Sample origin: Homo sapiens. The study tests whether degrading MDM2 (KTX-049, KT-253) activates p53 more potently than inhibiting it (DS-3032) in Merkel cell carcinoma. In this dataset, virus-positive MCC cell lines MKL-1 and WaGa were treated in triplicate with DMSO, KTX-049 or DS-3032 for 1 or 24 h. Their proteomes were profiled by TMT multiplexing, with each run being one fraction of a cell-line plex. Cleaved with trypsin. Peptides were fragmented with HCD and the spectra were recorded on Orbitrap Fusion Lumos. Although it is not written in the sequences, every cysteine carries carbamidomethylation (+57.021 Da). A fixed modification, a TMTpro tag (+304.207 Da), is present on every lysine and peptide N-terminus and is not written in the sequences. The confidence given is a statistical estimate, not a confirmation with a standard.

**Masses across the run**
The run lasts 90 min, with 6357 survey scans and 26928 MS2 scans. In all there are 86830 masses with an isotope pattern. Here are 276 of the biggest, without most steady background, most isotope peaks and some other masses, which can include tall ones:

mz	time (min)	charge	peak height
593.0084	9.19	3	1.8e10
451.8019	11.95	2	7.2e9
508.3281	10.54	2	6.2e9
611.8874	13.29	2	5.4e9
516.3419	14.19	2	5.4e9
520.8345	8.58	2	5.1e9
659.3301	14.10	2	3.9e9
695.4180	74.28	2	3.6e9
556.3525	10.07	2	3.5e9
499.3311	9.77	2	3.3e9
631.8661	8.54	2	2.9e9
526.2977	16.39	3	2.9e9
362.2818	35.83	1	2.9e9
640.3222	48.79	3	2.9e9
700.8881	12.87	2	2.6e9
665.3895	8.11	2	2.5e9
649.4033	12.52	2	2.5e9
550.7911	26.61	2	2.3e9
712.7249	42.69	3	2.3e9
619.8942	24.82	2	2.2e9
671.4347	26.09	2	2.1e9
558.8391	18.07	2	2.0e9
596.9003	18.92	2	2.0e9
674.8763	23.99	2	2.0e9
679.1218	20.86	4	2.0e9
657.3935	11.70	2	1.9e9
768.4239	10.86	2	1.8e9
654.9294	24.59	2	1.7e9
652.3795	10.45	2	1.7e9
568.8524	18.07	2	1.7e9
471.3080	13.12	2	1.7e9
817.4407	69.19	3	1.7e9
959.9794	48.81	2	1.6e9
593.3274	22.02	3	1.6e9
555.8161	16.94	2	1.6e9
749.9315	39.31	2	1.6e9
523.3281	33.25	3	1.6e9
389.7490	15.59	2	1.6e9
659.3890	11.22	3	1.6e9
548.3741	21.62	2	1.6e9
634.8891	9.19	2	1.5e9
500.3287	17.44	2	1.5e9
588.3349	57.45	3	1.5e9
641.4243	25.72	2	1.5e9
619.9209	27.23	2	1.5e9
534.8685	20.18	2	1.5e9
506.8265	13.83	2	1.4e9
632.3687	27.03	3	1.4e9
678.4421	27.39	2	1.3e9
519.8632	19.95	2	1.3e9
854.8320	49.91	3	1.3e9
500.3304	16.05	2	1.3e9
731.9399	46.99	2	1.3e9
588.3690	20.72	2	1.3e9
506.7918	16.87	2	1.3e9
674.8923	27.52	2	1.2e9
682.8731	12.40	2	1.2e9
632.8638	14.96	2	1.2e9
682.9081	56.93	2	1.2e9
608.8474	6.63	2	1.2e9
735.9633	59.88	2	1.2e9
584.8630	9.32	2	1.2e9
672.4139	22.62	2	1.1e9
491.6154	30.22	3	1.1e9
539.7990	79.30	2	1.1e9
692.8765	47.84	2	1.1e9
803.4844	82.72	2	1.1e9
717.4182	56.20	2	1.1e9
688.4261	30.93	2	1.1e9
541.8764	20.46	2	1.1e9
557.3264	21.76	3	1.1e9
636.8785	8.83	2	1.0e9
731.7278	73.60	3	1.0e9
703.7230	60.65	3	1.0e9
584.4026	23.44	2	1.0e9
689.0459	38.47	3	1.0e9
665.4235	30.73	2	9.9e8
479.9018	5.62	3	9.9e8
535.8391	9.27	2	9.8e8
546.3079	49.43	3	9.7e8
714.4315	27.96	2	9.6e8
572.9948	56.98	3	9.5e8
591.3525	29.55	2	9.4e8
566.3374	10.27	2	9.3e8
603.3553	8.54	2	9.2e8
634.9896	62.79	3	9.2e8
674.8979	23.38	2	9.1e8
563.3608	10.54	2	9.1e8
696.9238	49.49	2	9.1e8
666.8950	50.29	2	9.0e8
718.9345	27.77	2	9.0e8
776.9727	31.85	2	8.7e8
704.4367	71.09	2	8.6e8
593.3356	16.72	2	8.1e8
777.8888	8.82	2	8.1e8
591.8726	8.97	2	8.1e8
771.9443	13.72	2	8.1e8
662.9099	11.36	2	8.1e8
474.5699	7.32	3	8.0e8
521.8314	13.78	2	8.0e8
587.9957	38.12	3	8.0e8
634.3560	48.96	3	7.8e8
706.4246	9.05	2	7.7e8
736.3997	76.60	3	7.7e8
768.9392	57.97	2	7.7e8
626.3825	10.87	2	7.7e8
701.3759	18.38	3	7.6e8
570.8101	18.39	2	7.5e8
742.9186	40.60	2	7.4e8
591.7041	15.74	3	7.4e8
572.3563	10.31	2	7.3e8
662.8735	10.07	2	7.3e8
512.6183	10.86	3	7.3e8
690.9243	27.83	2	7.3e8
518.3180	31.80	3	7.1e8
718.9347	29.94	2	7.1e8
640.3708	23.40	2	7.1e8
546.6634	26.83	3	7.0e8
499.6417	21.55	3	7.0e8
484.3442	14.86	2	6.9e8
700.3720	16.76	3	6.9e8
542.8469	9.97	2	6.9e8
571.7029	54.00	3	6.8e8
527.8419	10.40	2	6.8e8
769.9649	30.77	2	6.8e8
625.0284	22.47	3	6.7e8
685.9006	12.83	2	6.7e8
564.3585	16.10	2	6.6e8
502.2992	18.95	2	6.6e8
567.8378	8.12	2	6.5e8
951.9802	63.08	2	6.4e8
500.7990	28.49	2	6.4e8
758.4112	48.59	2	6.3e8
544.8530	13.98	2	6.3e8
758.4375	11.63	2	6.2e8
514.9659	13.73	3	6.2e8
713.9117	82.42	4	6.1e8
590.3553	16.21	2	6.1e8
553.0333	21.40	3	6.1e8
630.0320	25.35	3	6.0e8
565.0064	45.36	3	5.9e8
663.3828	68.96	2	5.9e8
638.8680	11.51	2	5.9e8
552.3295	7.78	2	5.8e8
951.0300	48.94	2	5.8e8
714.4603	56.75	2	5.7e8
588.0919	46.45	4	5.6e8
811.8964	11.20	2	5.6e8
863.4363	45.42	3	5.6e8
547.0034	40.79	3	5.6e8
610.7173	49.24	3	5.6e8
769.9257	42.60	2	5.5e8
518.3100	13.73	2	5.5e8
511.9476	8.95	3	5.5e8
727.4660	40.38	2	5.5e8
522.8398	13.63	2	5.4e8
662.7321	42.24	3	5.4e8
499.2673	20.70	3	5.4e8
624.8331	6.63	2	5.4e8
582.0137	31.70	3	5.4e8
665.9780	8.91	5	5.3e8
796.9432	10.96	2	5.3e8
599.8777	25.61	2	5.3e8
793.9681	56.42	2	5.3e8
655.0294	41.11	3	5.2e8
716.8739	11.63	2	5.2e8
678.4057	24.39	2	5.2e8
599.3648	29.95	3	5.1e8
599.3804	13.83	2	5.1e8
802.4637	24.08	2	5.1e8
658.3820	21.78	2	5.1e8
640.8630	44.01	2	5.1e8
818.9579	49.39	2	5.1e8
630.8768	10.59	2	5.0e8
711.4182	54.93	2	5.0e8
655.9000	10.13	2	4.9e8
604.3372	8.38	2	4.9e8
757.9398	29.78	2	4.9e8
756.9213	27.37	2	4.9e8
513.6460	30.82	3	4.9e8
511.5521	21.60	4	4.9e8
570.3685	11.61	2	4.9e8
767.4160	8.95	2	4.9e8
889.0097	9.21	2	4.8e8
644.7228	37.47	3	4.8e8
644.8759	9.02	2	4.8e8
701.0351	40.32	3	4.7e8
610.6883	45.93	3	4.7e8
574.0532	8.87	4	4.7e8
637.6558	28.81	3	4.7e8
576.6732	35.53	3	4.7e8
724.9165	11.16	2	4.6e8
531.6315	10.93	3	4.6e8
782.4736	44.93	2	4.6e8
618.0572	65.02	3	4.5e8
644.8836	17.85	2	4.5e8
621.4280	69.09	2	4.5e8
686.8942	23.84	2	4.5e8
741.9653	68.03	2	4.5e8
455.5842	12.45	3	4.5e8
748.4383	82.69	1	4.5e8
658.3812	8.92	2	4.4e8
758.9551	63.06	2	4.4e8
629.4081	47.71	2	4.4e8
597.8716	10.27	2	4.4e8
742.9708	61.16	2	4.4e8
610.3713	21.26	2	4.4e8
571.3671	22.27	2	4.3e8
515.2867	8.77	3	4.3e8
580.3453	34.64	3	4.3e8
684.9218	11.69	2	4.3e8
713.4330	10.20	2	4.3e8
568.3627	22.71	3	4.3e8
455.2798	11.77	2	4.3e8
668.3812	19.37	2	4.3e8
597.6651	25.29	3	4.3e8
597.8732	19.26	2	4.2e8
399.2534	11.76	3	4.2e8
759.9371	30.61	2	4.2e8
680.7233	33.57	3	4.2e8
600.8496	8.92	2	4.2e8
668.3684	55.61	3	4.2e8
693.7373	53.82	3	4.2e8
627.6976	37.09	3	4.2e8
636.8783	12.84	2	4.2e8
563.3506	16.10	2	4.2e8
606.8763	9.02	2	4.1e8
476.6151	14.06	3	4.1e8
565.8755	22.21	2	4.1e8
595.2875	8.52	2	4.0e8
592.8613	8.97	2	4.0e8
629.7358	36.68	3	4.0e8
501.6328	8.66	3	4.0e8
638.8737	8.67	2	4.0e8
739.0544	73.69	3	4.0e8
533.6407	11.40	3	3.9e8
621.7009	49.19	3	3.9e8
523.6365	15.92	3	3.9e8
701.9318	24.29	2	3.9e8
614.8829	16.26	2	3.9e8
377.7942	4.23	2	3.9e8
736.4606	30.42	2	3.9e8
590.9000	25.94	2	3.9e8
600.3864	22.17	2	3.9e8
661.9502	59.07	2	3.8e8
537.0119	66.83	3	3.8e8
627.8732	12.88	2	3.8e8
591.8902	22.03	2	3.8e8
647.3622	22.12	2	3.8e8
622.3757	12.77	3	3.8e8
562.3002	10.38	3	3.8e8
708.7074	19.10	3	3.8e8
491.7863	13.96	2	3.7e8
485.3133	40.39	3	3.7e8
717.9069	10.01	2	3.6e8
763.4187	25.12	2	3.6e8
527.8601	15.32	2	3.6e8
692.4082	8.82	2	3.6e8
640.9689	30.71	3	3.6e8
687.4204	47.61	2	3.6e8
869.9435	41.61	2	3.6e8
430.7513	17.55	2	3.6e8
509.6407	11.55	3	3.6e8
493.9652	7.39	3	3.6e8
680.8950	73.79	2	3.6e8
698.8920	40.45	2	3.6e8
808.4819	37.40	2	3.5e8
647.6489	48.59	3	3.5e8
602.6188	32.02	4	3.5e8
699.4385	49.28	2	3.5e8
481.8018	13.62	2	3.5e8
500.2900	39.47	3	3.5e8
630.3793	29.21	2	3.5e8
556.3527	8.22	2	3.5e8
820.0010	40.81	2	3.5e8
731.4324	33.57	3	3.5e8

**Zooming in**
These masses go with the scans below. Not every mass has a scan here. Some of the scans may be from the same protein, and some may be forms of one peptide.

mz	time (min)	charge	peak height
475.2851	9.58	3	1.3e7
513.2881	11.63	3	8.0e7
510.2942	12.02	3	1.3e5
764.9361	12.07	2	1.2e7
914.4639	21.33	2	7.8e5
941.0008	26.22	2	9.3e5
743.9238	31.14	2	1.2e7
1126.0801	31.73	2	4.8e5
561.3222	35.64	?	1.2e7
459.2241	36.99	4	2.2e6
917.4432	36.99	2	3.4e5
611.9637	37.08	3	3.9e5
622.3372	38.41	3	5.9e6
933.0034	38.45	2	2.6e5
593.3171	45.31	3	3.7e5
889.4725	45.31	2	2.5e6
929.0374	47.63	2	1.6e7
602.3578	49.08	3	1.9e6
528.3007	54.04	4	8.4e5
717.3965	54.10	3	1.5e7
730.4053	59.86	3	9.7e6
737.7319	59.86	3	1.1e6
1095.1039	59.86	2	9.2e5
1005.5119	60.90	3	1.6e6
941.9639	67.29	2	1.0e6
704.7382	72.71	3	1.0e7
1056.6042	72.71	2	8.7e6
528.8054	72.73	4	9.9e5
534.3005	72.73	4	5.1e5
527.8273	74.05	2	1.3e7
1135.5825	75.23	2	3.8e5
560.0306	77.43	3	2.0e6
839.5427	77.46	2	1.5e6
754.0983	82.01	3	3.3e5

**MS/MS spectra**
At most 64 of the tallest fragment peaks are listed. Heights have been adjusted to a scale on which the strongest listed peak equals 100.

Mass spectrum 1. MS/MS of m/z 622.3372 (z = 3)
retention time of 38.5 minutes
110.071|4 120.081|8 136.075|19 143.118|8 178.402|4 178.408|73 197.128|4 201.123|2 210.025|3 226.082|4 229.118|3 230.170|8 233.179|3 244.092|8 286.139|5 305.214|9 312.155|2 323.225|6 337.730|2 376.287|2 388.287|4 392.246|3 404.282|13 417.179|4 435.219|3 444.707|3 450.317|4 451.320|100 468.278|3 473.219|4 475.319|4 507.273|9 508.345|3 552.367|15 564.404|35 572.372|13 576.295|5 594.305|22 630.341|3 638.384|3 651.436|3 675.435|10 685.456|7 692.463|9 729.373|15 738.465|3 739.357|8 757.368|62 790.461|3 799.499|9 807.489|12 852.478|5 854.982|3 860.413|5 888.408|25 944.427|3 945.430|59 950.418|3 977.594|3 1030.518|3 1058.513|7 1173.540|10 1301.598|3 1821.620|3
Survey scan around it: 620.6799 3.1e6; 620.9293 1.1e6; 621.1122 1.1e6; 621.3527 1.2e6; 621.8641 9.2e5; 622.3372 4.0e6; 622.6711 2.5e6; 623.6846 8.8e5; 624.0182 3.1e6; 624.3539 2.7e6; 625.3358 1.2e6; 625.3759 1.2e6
Ions assigned: 136.075 = Y immonium; 201.123 = internal LD-CO; 229.118 = internal LD; 244.092 = internal DQ; 286.139 = internal GLD; 305.214 = cleaved tag; 392.246 = b1; 417.179 = internal MGLD; 451.320 = y1; 507.273 = b2; 564.404 = y2; 576.295 = b3-H2O; 594.305 = b3; 675.435 = y3-NH3; 692.463 = y3; 729.373 = a4; 739.357 = b4-H2O; 757.368 = b4; 790.461 = y4-NH3; 807.489 = y4; 860.413 = a5; 888.408 = b5; 945.430 = b6; 977.594 = y6; 1030.518 = a7; 1058.513 = b7; 1173.540 = b8; 1301.598 = b9
Plausible peptides:
1) SDSYMGLDQIK 99%

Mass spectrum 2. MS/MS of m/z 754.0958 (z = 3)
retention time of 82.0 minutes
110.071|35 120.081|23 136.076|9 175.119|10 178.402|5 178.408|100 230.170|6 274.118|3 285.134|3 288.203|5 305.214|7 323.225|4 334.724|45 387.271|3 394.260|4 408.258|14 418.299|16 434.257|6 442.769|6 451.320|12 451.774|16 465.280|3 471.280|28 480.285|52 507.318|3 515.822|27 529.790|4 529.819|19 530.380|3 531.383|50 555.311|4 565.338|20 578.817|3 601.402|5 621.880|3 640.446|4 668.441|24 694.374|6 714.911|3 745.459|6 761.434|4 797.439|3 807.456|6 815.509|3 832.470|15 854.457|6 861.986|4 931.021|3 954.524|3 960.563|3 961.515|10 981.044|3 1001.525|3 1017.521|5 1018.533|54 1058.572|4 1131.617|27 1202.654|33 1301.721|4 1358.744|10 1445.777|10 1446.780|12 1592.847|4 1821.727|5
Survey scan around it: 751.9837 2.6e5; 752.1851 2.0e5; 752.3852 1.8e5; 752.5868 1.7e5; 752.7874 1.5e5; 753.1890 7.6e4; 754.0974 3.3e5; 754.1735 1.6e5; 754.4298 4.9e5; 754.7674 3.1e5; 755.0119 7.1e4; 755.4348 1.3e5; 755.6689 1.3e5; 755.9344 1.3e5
Ions assigned: 110.071 = H immonium; 120.081 = F immonium; 175.119 = y1; 285.134 = internal HF; 288.203 = y2; 305.214 = cleaved tag; 334.724 = b3(2+); 387.271 = y3; 408.258 = b4(2+); 418.299 = b1; 442.769 = b5-H2O(2+); 451.774 = b5(2+); 471.280 = b6-H2O(2+); 480.285 = b6(2+); 529.819 = b7(2+); 531.383 = b2; 565.338 = b8(2+); 601.402 = y5; 621.880 = b9(2+); 640.446 = a3; 668.441 = b3; 714.911 = b11(2+); 761.434 = y6; 815.509 = b4; 832.470 = y7; 961.515 = y8; 1018.533 = y9; 1131.617 = y10; 1202.654 = y11; 1301.721 = y12; 1358.744 = y13; 1445.777 = y14; 1446.780 = y14 13C; 1592.847 = y15
Plausible peptides:
1) LIHFSGVALGEACTIVLR 99%

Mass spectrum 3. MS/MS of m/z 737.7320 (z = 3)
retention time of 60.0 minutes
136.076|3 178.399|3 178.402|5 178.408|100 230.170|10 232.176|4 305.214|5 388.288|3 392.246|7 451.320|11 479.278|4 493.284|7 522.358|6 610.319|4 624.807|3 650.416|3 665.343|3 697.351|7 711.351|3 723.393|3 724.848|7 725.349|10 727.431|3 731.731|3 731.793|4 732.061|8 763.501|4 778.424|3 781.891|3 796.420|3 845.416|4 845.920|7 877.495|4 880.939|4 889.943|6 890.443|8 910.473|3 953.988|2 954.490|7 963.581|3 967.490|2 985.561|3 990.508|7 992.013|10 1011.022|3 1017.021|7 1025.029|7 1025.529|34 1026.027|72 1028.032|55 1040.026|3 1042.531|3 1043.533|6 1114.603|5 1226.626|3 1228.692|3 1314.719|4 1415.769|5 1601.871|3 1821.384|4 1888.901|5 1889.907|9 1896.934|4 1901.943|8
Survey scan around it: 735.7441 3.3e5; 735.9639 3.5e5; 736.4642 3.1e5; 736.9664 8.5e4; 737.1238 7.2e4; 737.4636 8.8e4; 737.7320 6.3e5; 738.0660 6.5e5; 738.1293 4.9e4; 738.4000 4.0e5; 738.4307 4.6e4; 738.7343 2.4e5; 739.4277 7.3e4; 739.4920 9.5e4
Ions assigned: 305.214 = cleaved tag; 392.246 = b1; 451.320 = y1; 479.278 = b2; 493.284 = y6(2+); 522.358 = y2; 610.319 = b3; 650.416 = y3; 697.351 = b4; 731.731 = parent-H2O(3+); 732.061 = parent-NH3(3+); 763.501 = y4; 796.420 = b5; 910.473 = y14(2+); 985.561 = y6; 1114.603 = y7; 1226.626 = b9; 1314.719 = y9; 1415.769 = y10; 1601.871 = y12
Plausible peptides:
1) SSMSVTSLEAELQAK and a sodium ion in place of a proton (+21.982 Da), position not fixed by the fragments 90%

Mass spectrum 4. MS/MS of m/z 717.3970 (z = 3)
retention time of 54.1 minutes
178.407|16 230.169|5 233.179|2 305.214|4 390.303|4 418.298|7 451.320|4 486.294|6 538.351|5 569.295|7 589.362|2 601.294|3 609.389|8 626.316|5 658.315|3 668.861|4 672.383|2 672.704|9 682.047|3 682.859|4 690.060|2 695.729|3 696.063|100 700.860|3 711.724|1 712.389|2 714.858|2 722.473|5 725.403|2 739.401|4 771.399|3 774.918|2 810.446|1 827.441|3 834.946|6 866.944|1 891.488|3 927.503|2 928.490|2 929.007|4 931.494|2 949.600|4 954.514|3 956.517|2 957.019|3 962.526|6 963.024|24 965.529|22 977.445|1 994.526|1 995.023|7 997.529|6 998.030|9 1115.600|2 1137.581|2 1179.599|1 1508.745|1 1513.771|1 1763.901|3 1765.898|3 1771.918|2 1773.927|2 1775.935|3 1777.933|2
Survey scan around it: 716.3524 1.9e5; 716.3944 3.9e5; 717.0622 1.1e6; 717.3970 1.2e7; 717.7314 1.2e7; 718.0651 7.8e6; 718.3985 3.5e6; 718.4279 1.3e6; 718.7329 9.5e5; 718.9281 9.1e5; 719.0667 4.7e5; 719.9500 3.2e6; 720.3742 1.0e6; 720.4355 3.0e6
Ions assigned: no assignments
Plausible peptides: unknown

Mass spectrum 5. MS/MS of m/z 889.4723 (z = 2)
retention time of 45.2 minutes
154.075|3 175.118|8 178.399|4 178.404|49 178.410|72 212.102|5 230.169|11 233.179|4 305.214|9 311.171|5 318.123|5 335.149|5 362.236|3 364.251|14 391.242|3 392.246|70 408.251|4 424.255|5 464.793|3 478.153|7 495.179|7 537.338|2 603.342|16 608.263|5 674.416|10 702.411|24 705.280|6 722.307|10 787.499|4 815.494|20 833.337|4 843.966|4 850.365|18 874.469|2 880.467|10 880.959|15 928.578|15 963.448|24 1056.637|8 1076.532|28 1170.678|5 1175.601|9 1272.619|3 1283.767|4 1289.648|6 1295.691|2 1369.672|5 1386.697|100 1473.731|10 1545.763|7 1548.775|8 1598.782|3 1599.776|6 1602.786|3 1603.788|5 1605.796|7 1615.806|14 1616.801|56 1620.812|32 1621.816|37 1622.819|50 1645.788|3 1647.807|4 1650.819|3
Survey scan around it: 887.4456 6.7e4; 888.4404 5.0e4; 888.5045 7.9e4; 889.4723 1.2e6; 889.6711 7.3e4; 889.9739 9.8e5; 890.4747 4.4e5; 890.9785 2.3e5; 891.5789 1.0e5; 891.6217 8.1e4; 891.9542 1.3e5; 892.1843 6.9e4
Ions assigned: 175.118 = y1; 212.102 = internal PN; 305.214 = cleaved tag; 311.171 = internal PNV; 318.123 = y2-NH3; 335.149 = y2; 364.251 = a1; 392.246 = b1; 424.255 = internal PNVL; 478.153 = y3-NH3; 495.179 = y3; 537.338 = internal PNVLL; 603.342 = b3; 608.263 = y4; 674.416 = a4; 702.411 = b4; 705.280 = y5-NH3; 722.307 = y5; 787.499 = a5; 815.494 = b5; 833.337 = y6-NH3; 850.365 = y6; 880.467 = parent-H2O(2+); 880.959 = parent-NH3(2+); 928.578 = b6; 963.448 = y7; 1056.637 = b7; 1076.532 = y8; 1170.678 = b8; 1175.601 = y9; 1272.619 = y10-NH3; 1283.767 = b9; 1289.648 = y10; 1369.672 = y11-NH3; 1386.697 = y11
Plausible peptides:
1) SPNVLLQNLCCR 99%

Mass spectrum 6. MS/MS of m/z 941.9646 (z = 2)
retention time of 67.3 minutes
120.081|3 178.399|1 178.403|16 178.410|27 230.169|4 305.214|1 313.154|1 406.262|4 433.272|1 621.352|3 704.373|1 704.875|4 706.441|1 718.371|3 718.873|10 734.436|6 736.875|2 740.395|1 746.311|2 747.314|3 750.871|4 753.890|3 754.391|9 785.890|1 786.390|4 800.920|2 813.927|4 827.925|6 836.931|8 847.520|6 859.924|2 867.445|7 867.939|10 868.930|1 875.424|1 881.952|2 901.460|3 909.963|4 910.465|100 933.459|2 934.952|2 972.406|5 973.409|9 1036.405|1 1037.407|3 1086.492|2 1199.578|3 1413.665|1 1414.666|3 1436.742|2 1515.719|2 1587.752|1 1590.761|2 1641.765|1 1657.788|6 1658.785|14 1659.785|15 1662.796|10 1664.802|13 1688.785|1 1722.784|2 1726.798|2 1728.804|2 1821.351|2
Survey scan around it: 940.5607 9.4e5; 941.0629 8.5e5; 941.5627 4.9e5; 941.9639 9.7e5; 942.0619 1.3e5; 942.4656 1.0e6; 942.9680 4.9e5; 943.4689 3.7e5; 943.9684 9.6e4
Ions assigned: no assignments
Plausible peptides: no reliable match

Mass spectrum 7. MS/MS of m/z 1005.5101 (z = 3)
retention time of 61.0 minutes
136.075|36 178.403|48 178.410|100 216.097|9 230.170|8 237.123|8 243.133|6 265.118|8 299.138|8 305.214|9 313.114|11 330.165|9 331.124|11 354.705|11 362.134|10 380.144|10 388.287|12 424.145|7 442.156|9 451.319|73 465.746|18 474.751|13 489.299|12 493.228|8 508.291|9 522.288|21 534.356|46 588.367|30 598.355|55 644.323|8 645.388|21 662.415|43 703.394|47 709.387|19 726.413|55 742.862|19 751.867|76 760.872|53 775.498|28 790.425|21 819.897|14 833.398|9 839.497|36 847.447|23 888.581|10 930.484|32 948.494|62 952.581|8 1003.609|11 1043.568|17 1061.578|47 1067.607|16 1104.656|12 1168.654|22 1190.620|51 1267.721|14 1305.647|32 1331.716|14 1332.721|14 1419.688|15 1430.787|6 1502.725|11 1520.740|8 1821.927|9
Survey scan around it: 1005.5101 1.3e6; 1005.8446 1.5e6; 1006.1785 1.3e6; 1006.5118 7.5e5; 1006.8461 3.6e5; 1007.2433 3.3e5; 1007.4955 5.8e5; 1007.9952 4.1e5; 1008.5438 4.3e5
Ions assigned: 136.075 = Y immonium; 216.097 = internal NT; 237.123 = internal TY-CO; 243.133 = internal LE; 265.118 = internal TY; 305.214 = cleaved tag; 313.114 = internal DNT-H2O; 330.165 = internal TDL; 331.124 = internal DNT; 362.134 = internal YTD-H2O; 380.144 = internal YTD; 451.319 = y1; 489.299 = b2; 493.228 = internal YTDL; 534.356 = y2-CH4SO; 588.367 = b3; 598.355 = y2; 662.415 = y3-CH4SO; 703.394 = b4; 709.387 = y3-NH3; 726.413 = y3; 775.498 = y4-CH4SO; 790.425 = b5; 839.497 = y4; 847.447 = b6; 888.581 = y5-CH4SO; 930.484 = b7-H2O; 948.494 = b7; 952.581 = y5; 1003.609 = y6-CH4SO; 1043.568 = b8-H2O; 1061.578 = b8; 1067.607 = y6; 1104.656 = y7-CH4SO; 1168.654 = y7; 1190.620 = b9; 1267.721 = y8-CH4SO; 1305.647 = b10; 1331.716 = y8; 1332.721 = y8 13C; 1419.688 = b11; 1430.787 = y9-CH4SO; 1502.725 = b12-H2O; 1520.740 = b12
Plausible peptides:
1) PSVDSGTLEDNTYYTDLLQM(ox)K 99%

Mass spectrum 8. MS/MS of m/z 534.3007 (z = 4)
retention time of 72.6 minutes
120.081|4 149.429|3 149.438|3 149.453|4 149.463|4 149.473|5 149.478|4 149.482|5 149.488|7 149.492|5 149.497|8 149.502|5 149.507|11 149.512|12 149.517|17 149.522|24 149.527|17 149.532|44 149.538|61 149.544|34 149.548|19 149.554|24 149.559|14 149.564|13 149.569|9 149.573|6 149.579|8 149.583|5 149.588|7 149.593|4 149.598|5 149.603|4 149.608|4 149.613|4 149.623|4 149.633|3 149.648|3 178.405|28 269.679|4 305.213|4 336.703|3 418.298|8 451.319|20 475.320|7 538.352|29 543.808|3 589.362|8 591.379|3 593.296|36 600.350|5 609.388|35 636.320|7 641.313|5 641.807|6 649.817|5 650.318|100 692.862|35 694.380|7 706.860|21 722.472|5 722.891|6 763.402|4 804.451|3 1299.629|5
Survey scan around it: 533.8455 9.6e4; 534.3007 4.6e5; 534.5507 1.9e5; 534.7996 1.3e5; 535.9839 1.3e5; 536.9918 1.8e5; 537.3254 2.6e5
Ions assigned: 269.679 = y2(2+); 305.213 = cleaved tag; 418.298 = b1; 451.319 = y1; 475.320 = b2; 538.352 = y2; 543.808 = y7(2+); 589.362 = b3; 591.379 = y3-H2O; 600.350 = y8(2+); 609.388 = y3; 694.380 = y10(2+); 722.472 = y4; 722.891 = y11(2+); 804.451 = b6; 1299.629 = b10
Plausible peptides:
1) IGNTGGMLDNILASK with a sodium ion in place of a proton (+21.982 Da); the site is not settled 90%

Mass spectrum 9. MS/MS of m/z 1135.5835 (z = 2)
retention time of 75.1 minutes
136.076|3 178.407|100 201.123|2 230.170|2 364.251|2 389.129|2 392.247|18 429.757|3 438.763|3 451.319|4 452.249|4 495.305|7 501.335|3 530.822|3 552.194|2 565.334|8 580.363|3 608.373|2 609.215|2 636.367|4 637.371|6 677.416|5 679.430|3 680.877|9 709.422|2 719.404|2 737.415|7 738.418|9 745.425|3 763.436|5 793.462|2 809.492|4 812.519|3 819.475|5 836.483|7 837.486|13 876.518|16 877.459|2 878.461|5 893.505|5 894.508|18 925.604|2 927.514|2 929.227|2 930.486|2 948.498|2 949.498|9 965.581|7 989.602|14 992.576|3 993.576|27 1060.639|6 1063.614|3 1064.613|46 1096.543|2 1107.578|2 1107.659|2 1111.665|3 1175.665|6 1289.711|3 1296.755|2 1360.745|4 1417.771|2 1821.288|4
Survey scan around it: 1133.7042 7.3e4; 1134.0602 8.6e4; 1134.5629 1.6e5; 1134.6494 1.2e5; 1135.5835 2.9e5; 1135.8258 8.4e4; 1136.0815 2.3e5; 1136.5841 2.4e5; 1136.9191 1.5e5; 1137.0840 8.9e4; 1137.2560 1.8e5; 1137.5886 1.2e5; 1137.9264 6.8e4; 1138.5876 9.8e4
Ions assigned: 136.076 = Y immonium; 452.249 = b1; 501.335 = b2-CH4SO; 565.334 = b2; 745.425 = b4-H2O; 763.436 = b4; 812.519 = b5-CH4SO; 876.518 = b5; 925.604 = b6-CH4SO; 989.602 = b6; 1060.639 = b7; 1111.665 = b8-CH4SO; 1175.665 = b8; 1289.711 = b9; 1296.755 = b10-CH4SO; 1360.745 = b10; 1417.771 = b11
Plausible peptides:
1) M(ox)LPTIIADNAGYDSADLVA 99%

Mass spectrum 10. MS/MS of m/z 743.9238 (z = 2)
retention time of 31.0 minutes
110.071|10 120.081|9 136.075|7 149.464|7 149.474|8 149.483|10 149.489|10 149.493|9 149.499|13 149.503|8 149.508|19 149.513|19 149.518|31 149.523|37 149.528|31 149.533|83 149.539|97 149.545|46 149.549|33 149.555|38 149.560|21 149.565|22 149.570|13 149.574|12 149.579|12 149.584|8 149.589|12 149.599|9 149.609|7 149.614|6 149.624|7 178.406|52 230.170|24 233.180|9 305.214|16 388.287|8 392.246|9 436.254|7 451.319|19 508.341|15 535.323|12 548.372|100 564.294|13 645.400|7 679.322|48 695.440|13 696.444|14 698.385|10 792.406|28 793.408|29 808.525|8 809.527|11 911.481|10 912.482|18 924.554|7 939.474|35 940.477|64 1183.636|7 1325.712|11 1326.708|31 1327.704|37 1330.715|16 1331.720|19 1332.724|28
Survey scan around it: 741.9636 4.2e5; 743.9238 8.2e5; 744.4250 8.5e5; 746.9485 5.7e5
Ions assigned: 120.081 = F immonium; 305.214 = cleaved tag; 392.246 = b1; 451.319 = y1; 548.372 = y2; 564.294 = b3; 679.322 = b4; 695.440 = y3; 792.406 = b5; 808.525 = y4; 911.481 = a6; 939.474 = b6
Plausible peptides:
1) SGDDLFPK 99%

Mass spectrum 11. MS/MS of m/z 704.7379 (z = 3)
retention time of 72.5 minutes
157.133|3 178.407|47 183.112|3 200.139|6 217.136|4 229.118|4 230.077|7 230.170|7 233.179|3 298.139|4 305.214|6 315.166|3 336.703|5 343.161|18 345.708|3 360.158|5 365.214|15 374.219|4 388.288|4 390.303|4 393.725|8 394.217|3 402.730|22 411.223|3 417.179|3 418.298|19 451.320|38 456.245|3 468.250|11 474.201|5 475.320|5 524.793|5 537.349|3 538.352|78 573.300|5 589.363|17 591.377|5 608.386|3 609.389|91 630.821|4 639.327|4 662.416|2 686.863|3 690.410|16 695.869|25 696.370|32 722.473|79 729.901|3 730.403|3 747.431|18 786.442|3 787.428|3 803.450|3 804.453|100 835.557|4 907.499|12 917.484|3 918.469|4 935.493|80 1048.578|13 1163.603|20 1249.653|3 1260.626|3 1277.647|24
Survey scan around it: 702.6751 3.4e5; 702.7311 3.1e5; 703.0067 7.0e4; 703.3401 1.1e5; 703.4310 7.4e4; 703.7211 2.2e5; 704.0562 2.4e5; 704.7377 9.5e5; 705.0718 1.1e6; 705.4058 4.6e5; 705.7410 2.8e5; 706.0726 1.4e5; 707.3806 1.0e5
Relative to scan 8, the neutral mass is about 21.98 Da lighter. The peaks in common include that scan's b1, b2, b3, b6, y1, y2, y3 and y4. Moved by the same mass: scan 8's b10 to 1277.647.
Ions assigned: 229.118 = internal LD; 230.077 = internal DN; 305.214 = cleaved tag; 343.161 = internal LDN; 360.158 = internal MLD; 390.303 = a1; 417.179 = internal GMLD; 418.298 = b1; 451.320 = y1; 456.245 = internal LDNI; 474.201 = internal MLDN; 475.320 = b2; 538.352 = y2; 589.363 = b3; 591.377 = y3-H2O; 609.389 = y3; 662.416 = a4; 690.410 = b4; 722.473 = y4; 730.403 = b5-NH3; 747.431 = b5; 786.442 = b6-H2O; 787.428 = b6-NH3; 804.453 = b6; 835.557 = y5; 907.499 = a7; 917.484 = b7-H2O; 918.469 = b7-NH3; 935.493 = b7; 1048.578 = b8; 1163.603 = b9; 1249.653 = a10; 1260.626 = b10-NH3; 1277.647 = b10
Plausible peptides:
1) IGNTGGMLDNILASK 99%

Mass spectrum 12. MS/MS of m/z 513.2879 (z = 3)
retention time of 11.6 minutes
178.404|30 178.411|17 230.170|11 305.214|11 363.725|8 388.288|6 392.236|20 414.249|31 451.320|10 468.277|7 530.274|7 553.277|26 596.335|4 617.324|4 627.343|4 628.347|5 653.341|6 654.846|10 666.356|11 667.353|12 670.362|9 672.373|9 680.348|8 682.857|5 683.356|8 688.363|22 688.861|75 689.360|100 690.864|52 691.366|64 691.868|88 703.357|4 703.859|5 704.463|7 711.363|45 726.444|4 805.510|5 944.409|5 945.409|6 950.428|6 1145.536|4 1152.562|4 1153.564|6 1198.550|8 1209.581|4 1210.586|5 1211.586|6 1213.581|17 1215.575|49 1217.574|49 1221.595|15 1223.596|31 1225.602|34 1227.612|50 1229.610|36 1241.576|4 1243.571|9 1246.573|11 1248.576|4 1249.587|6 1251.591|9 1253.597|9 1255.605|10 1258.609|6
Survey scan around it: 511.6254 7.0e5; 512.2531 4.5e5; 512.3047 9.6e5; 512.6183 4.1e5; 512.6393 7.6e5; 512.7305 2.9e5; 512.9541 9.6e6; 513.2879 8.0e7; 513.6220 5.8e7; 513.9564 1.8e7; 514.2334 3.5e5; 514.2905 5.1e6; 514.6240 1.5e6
Ions assigned: no assignments
Plausible peptides: not identified

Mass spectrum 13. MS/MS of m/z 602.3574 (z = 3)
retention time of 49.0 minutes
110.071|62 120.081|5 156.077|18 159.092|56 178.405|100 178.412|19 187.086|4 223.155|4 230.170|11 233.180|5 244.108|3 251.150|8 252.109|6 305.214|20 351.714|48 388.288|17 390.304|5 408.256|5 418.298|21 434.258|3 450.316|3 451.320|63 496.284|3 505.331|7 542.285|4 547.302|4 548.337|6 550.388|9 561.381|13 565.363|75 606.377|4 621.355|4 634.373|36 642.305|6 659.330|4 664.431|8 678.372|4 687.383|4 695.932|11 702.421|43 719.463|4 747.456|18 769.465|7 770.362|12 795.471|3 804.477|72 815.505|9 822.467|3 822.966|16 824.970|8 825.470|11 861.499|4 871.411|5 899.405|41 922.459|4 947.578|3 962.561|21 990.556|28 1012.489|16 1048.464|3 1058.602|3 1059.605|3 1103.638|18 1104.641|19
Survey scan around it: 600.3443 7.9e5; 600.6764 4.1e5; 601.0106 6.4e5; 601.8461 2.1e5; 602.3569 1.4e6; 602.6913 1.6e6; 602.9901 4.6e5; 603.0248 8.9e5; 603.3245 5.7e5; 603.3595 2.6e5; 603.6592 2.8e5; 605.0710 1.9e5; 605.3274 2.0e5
Ions assigned: 110.071 = H immonium; 159.092 = W immonium; 223.155 = internal LH-CO; 244.108 = internal GW; 251.150 = internal LH; 252.109 = internal HN; 305.214 = cleaved tag; 351.714 = y3(2+); 390.304 = a1; 408.256 = y4(2+); 418.298 = b1; 451.320 = y1; 505.331 = b2; 548.337 = y2-NH3; 565.363 = y2; 606.377 = a3; 634.373 = b3; 702.421 = y3; 719.463 = a4; 747.456 = b4; 804.477 = b5; 815.505 = y4; 962.561 = a6; 990.556 = b6; 1058.602 = y6; 1059.605 = y6 13C; 1103.638 = b7; 1104.641 = b7 13C
Plausible peptides:
1) LSELGWLHNK 99%

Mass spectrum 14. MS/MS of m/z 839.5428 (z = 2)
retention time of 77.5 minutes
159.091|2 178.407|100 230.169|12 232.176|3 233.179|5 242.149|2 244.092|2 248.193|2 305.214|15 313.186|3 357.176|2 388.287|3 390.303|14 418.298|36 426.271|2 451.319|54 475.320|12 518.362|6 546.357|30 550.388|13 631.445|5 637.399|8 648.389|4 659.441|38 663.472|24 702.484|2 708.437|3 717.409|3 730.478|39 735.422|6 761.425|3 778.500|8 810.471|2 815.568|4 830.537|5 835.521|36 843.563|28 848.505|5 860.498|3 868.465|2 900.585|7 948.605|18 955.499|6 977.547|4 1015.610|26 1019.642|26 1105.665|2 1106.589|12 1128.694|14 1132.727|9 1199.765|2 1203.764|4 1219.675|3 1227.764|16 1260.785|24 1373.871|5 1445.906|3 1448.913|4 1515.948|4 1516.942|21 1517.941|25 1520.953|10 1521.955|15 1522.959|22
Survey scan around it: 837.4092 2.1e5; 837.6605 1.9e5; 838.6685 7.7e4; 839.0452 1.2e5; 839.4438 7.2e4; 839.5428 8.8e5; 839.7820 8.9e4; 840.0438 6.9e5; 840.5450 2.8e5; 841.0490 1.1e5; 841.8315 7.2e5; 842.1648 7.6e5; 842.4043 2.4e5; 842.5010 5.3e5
Ions assigned: 242.149 = internal GAI; 305.214 = cleaved tag; 313.186 = internal GAIA; 357.176 = internal AIGD; 390.303 = a1; 418.298 = b1; 451.319 = y1; 475.320 = b2; 518.362 = a3; 546.357 = b3; 550.388 = y2; 631.445 = a4; 659.441 = b4; 663.472 = y3; 702.484 = a5; 730.478 = b5; 778.500 = y4; 815.568 = a6; 830.537 = parent-H2O(2+); 835.521 = y5; 843.563 = b6; 900.585 = b7; 948.605 = y6; 1015.610 = b8; 1019.642 = y7; 1128.694 = b9; 1132.727 = y8; 1199.765 = a10; 1203.764 = y9; 1227.764 = b10; 1260.785 = y10
Plausible peptides:
1) IGAIAIGDLVK 99%

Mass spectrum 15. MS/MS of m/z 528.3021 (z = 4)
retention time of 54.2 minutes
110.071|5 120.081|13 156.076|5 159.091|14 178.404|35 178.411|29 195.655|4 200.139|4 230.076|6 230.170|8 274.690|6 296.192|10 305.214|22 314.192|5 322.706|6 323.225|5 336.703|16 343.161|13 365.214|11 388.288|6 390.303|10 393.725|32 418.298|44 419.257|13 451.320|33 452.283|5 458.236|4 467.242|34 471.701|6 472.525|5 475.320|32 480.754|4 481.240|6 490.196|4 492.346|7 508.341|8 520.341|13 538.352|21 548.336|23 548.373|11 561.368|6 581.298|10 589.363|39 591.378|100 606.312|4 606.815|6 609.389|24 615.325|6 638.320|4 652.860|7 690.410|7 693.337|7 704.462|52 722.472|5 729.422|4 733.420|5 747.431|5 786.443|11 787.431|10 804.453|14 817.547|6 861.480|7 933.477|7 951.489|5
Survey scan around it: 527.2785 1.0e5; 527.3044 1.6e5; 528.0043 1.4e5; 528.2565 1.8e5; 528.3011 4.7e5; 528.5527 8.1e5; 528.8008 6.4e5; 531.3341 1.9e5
Ions assigned: no assignments
Plausible peptides: no confident match

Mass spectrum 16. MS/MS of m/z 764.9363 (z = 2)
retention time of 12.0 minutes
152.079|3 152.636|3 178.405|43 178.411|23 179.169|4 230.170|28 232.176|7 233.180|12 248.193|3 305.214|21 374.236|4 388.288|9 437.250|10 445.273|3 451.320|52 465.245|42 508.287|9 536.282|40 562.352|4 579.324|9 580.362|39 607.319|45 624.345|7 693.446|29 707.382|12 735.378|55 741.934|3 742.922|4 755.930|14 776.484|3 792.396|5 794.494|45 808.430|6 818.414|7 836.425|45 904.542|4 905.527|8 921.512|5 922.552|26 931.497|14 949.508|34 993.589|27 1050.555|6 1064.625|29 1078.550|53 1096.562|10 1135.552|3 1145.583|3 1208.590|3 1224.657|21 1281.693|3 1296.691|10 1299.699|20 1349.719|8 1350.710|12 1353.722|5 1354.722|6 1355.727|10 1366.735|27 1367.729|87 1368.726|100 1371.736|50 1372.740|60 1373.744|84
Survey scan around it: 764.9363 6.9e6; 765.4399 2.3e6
Ions assigned: 305.214 = cleaved tag; 437.250 = a1; 451.320 = y1; 465.245 = b1; 508.287 = a2; 536.282 = b2; 562.352 = y2-H2O; 579.324 = a3; 580.362 = y2; 607.319 = b3; 693.446 = y3; 707.382 = a4; 735.378 = b4; 755.930 = parent-H2O(2+); 776.484 = y4-H2O; 794.494 = y4; 808.430 = a5; 818.414 = b5-H2O; 836.425 = b5; 904.542 = y5-H2O; 905.527 = y5-NH3; 921.512 = a6; 922.552 = y5; 931.497 = b6-H2O; 949.508 = b6; 993.589 = y6; 1050.555 = a7; 1064.625 = y7; 1078.550 = b7
Plausible peptides:
1) CAAQTLEK 99%

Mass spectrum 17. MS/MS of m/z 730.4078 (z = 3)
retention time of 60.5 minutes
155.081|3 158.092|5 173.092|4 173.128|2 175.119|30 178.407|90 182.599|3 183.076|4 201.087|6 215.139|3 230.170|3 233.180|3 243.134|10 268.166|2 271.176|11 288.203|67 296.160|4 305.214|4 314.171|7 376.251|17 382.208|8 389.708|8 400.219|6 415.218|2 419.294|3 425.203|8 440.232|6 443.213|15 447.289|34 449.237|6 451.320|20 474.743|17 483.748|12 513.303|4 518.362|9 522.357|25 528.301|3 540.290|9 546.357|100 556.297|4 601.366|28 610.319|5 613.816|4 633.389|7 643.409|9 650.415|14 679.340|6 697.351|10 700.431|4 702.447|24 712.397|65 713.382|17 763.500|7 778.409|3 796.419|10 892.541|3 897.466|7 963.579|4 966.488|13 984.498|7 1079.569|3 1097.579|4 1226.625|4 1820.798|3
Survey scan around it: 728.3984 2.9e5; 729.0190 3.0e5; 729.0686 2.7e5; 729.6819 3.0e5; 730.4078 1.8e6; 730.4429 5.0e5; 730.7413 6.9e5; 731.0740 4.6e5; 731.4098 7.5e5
Against scan 3, this peptide measures about 21.97 Da lighter. Shared peaks include scan 3's b3, b4, b5, b9, y1, y2, y3 and y4. Shifted by that mass: scan 3's y6 to 963.579.
Ions assigned: 305.214 = cleaved tag; 451.320 = y1; 522.357 = y2; 610.319 = b3; 633.389 = y3-NH3; 650.415 = y3; 679.340 = b4-H2O; 697.351 = b4; 763.500 = y4; 778.409 = b5-H2O; 796.419 = b5; 892.541 = y5; 897.466 = b6; 963.579 = y6; 966.488 = b7-H2O; 984.498 = b7; 1079.569 = b8-H2O; 1097.579 = b8; 1226.625 = b9
Plausible peptides:
1) SSMSVTSLEAELQAK 99%

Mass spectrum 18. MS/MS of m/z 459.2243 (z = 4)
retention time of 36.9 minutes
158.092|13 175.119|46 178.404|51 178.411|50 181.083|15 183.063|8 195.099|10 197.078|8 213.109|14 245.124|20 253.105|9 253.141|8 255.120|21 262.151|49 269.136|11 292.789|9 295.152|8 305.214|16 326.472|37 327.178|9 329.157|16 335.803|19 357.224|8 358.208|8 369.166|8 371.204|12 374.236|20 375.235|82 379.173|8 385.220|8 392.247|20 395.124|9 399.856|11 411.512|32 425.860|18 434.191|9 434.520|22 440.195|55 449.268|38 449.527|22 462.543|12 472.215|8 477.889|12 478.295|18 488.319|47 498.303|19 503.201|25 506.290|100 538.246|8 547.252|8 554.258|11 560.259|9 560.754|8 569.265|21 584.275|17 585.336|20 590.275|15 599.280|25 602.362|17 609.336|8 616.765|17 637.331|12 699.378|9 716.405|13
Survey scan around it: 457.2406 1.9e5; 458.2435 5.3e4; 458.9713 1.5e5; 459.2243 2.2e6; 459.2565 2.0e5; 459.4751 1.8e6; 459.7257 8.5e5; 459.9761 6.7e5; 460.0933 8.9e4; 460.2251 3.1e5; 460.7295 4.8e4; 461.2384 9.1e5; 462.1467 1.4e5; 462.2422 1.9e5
Ions assigned: 158.092 = y1-NH3; 175.119 = y1; 245.124 = y2-NH3; 262.151 = y2; 305.214 = cleaved tag; 357.224 = y3-H2O; 358.208 = y3-NH3; 375.235 = y3; 392.247 = b1; 395.124 = internal NE(ca)L; 449.268 = b2; 478.295 = a3; 488.319 = y4; 506.290 = b3; 547.252 = y9-NH3(2+); 585.336 = y5-NH3; 590.275 = y10-H2O(2+); 599.280 = y10(2+); 602.362 = y5; 609.336 = a4; 637.331 = b4; 699.378 = y6-NH3; 716.405 = y6
Plausible peptides:
1) SGGMSNELNNIISR plus a calcium ion in place of two protons (+37.947 Da), site not determined 90%

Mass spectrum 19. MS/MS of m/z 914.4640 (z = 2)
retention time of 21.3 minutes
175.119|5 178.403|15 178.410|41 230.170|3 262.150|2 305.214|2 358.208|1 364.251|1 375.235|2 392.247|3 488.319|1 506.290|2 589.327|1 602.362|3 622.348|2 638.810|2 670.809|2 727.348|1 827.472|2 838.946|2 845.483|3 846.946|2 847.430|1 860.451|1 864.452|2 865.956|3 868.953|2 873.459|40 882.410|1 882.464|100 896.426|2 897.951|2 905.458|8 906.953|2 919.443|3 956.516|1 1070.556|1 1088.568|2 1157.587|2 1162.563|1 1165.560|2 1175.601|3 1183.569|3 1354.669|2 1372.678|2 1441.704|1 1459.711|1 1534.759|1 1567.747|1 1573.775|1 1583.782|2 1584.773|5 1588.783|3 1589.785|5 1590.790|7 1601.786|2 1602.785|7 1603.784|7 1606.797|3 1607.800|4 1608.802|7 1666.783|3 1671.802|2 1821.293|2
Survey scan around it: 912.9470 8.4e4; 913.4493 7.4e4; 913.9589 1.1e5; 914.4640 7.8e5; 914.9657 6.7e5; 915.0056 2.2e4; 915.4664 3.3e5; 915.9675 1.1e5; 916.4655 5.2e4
Ions assigned: 175.119 = y1; 262.150 = y2; 305.214 = cleaved tag; 358.208 = y3-NH3; 364.251 = a1; 375.235 = y3; 392.247 = b1; 488.319 = y4; 506.290 = b3; 602.362 = y5; 905.458 = parent-H2O(2+)
Plausible peptides:
1) SGGM(diox)SNELNNIISR 40%

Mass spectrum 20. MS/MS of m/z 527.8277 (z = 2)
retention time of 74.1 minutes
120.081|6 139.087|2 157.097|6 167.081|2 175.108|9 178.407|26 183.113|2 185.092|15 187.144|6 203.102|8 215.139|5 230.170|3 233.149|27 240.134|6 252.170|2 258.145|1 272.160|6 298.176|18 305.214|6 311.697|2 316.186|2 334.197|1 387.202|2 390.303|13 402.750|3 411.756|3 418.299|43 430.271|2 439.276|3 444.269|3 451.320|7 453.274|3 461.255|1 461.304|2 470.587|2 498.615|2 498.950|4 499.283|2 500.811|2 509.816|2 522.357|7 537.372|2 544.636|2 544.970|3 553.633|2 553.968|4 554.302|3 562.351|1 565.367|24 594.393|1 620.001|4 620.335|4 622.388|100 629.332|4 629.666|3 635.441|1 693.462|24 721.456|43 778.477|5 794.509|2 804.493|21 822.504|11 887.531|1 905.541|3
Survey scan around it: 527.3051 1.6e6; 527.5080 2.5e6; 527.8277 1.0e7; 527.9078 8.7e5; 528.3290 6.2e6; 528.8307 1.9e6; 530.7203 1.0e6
Ions assigned: 120.081 = F immonium; 157.097 = internal GV; 175.108 = internal TT-CO; 185.092 = internal TT-H2O; 203.102 = internal TT; 215.139 = y2-H2O; 233.149 = y2; 240.134 = internal GVT-H2O; 258.145 = internal GVT; 305.214 = cleaved tag; 316.186 = y3-H2O; 334.197 = y3; 390.303 = a1; 418.299 = b1; 537.372 = a2; 565.367 = b2; 594.393 = a3; 622.388 = b3; 693.462 = a4; 721.456 = b4; 794.509 = a5; 804.493 = b5-H2O; 822.504 = b5; 905.541 = b6-H2O
Plausible peptides:
1) IFGVTTL 95%

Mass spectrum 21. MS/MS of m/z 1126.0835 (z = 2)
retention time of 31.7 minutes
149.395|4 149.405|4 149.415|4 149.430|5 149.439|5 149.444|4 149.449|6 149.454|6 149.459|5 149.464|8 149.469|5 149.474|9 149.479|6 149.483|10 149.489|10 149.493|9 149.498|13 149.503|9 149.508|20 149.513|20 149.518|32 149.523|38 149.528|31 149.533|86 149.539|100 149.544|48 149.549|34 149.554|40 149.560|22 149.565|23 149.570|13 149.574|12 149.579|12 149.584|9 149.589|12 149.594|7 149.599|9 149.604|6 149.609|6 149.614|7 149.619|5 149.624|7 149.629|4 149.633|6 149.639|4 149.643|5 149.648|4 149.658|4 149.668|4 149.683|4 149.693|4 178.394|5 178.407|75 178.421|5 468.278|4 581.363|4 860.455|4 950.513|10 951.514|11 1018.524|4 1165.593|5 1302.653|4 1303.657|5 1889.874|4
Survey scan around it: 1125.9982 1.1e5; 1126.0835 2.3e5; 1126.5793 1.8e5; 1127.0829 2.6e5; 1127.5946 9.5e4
Ions assigned: 468.278 = b1; 581.363 = b2; 950.513 = y6; 951.514 = y6 13C
Plausible peptides:
1) YIYDSAFHPDTGEK 60%

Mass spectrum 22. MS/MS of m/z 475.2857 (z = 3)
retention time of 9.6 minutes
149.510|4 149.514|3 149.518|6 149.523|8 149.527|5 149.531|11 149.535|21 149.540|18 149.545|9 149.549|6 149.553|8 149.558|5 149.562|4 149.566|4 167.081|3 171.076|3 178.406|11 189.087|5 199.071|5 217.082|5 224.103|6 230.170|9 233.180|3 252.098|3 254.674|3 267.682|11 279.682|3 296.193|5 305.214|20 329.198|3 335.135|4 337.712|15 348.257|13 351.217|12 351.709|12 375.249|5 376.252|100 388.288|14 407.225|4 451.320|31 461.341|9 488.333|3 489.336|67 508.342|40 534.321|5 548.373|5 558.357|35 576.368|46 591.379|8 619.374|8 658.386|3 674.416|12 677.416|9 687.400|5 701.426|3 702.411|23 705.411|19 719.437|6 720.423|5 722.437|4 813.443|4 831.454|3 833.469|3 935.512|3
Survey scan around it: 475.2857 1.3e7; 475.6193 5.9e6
Ions assigned: 189.087 = internal SE-CO; 199.071 = internal SE-H2O; 217.082 = internal SE; 254.674 = y2(2+); 296.193 = y3(2+); 305.214 = cleaved tag; 348.257 = a1; 351.217 = y4-H2O(2+); 351.709 = y4-NH3(2+); 376.252 = b1; 451.320 = y1; 461.341 = a2; 489.336 = b2; 508.342 = y2; 548.373 = a3; 558.357 = b3-H2O; 576.368 = b3; 591.379 = y3; 677.416 = a4; 687.400 = b4-H2O; 701.426 = y4-H2O; 702.411 = y4-NH3; 705.411 = b4; 719.437 = y4; 831.454 = y5-NH3; 833.469 = b5; 935.512 = y6
Plausible peptides:
1) AISEQT(-h2o)GK 90%

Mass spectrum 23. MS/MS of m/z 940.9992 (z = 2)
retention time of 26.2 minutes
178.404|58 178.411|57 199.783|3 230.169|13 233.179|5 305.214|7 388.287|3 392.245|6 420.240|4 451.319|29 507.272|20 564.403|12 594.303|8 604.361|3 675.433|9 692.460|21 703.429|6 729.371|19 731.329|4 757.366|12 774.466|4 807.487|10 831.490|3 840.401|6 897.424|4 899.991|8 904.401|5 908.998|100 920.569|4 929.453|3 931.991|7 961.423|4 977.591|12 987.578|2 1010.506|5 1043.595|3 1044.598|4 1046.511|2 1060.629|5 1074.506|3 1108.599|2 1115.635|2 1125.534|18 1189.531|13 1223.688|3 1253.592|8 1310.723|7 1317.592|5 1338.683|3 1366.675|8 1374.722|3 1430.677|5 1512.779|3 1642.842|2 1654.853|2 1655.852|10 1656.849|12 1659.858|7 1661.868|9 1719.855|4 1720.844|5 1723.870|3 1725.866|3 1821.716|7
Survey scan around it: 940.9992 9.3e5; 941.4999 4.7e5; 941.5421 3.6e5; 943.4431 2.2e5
Relative to scan 1, the neutral mass is about 15.99 Da heavier. The peaks in common include that scan's b2, b3, b4, y1, y2, y3, y4 and y6. Moved by the same mass: that scan's b5 to 904.401, b6 to 961.423, b7 to 1074.506, b8 to 1189.531, b9 to 1317.592.
Ions assigned: 305.214 = cleaved tag; 392.245 = b1; 451.319 = y1; 507.272 = b2; 564.403 = y2; 594.303 = b3; 675.433 = y3-NH3; 692.460 = y3; 729.371 = a4; 757.366 = b4; 807.487 = y4; 840.401 = b5-CH4SO; 897.424 = b6-CH4SO; 904.401 = b5; 908.998 = parent-CH4SO(2+); 920.569 = y5; 931.991 = parent-H2O(2+); 961.423 = b6; 977.591 = y6; 1010.506 = b7-CH4SO; 1046.511 = a7; 1060.629 = y7-CH4SO; 1074.506 = b7; 1125.534 = b8-CH4SO; 1189.531 = b8; 1223.688 = y8-CH4SO; 1253.592 = b9-CH4SO; 1310.723 = y9-CH4SO; 1317.592 = b9; 1366.675 = b10-CH4SO; 1374.722 = y9; 1430.677 = b10
Plausible peptides:
1) SDSYM(ox)GLDQIK 99%

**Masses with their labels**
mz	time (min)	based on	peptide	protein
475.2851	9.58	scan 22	AISEQT(-h2o)GK	ACLY
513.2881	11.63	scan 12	unlabelled	-
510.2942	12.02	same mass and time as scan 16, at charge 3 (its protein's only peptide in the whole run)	CAAQTLEK	ZC3H11A (rests on one peptide)
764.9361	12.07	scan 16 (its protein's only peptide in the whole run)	CAAQTLEK	ZC3H11A (rests on one peptide)
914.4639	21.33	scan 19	SGGM(diox)SNELNNIISR (only a guess)	ACLY, if the peptide is right
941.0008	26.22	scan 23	SDSYM(ox)GLDQIK	SEC63
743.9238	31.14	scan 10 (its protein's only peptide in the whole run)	SGDDLFPK	AKR1B10 (rests on one peptide)
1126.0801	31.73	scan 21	YIYDSAFHPDTGEK (uncertain)	SFXN1, if the peptide is right
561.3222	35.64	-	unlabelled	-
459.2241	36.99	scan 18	SGGMSNELNNIISR, carrying a calcium ion in place of two protons (+37.947 Da) at an undetermined site	ACLY
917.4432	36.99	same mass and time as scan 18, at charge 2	SGGMSNELNNIISR with a calcium ion in place of two protons (+37.947 Da) (unlocalised)	ACLY
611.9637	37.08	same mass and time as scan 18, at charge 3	SGGMSNELNNIISR with a calcium ion in place of two protons (+37.947 Da); the site is not settled	ACLY
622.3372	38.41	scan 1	SDSYMGLDQIK	SEC63
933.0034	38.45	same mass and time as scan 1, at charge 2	SDSYMGLDQIK	SEC63
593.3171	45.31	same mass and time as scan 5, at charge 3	SPNVLLQNLCCR	TUBGCP3
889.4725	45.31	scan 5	SPNVLLQNLCCR	TUBGCP3
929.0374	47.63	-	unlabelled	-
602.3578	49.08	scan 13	LSELGWLHNK	TUBGCP3
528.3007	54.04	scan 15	unlabelled	-
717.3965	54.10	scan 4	unlabelled	-
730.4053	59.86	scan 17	SSMSVTSLEAELQAK	SFXN1
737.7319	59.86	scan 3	SSMSVTSLEAELQAK, carrying a sodium ion in place of a proton (+21.982 Da) at an undetermined site	SFXN1
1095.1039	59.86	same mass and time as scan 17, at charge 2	SSMSVTSLEAELQAK	SFXN1
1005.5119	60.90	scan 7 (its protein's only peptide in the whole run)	PSVDSGTLEDNTYYTDLLQM(ox)K	SPDL1 (rests on one peptide)
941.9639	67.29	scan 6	unlabelled	-
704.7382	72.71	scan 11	IGNTGGMLDNILASK	ACLY
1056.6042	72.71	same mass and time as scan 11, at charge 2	IGNTGGMLDNILASK	ACLY
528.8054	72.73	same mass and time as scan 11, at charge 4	IGNTGGMLDNILASK	ACLY
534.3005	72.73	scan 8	IGNTGGMLDNILASK, carrying a sodium ion in place of a proton (+21.982 Da) at an undetermined site	ACLY
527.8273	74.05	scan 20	IFGVTTL	MDH2
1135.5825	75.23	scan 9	M(ox)LPTIIADNAGYDSADLVA	CCT2
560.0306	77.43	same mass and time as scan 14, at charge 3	IGAIAIGDLVK	CCT2
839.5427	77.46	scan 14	IGAIAIGDLVK	CCT2
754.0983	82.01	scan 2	LIHFSGVALGEACTIVLR	CCT2

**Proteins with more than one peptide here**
- Scans 2, 9 and 14: 3 peptides of T-complex protein 1 subunit beta (CCT2, P78371). These scans cover residues 30-40, 359-376 and 445-463 of its 535 residues.
- Scans 5 and 13: 2 peptides of Gamma-tubulin complex component 3 (TUBGCP3, Q96CW5). These scans cover residues 8-19 and 294-303 of its 907 residues.
- Scans 8, 11, 18 and 22: 3 peptides of ATP-citrate synthase (ACLY, P53396). These scans cover residues 5-12, 636-650 and 663-676 of its 1101 residues. Scan 19 may belong here too.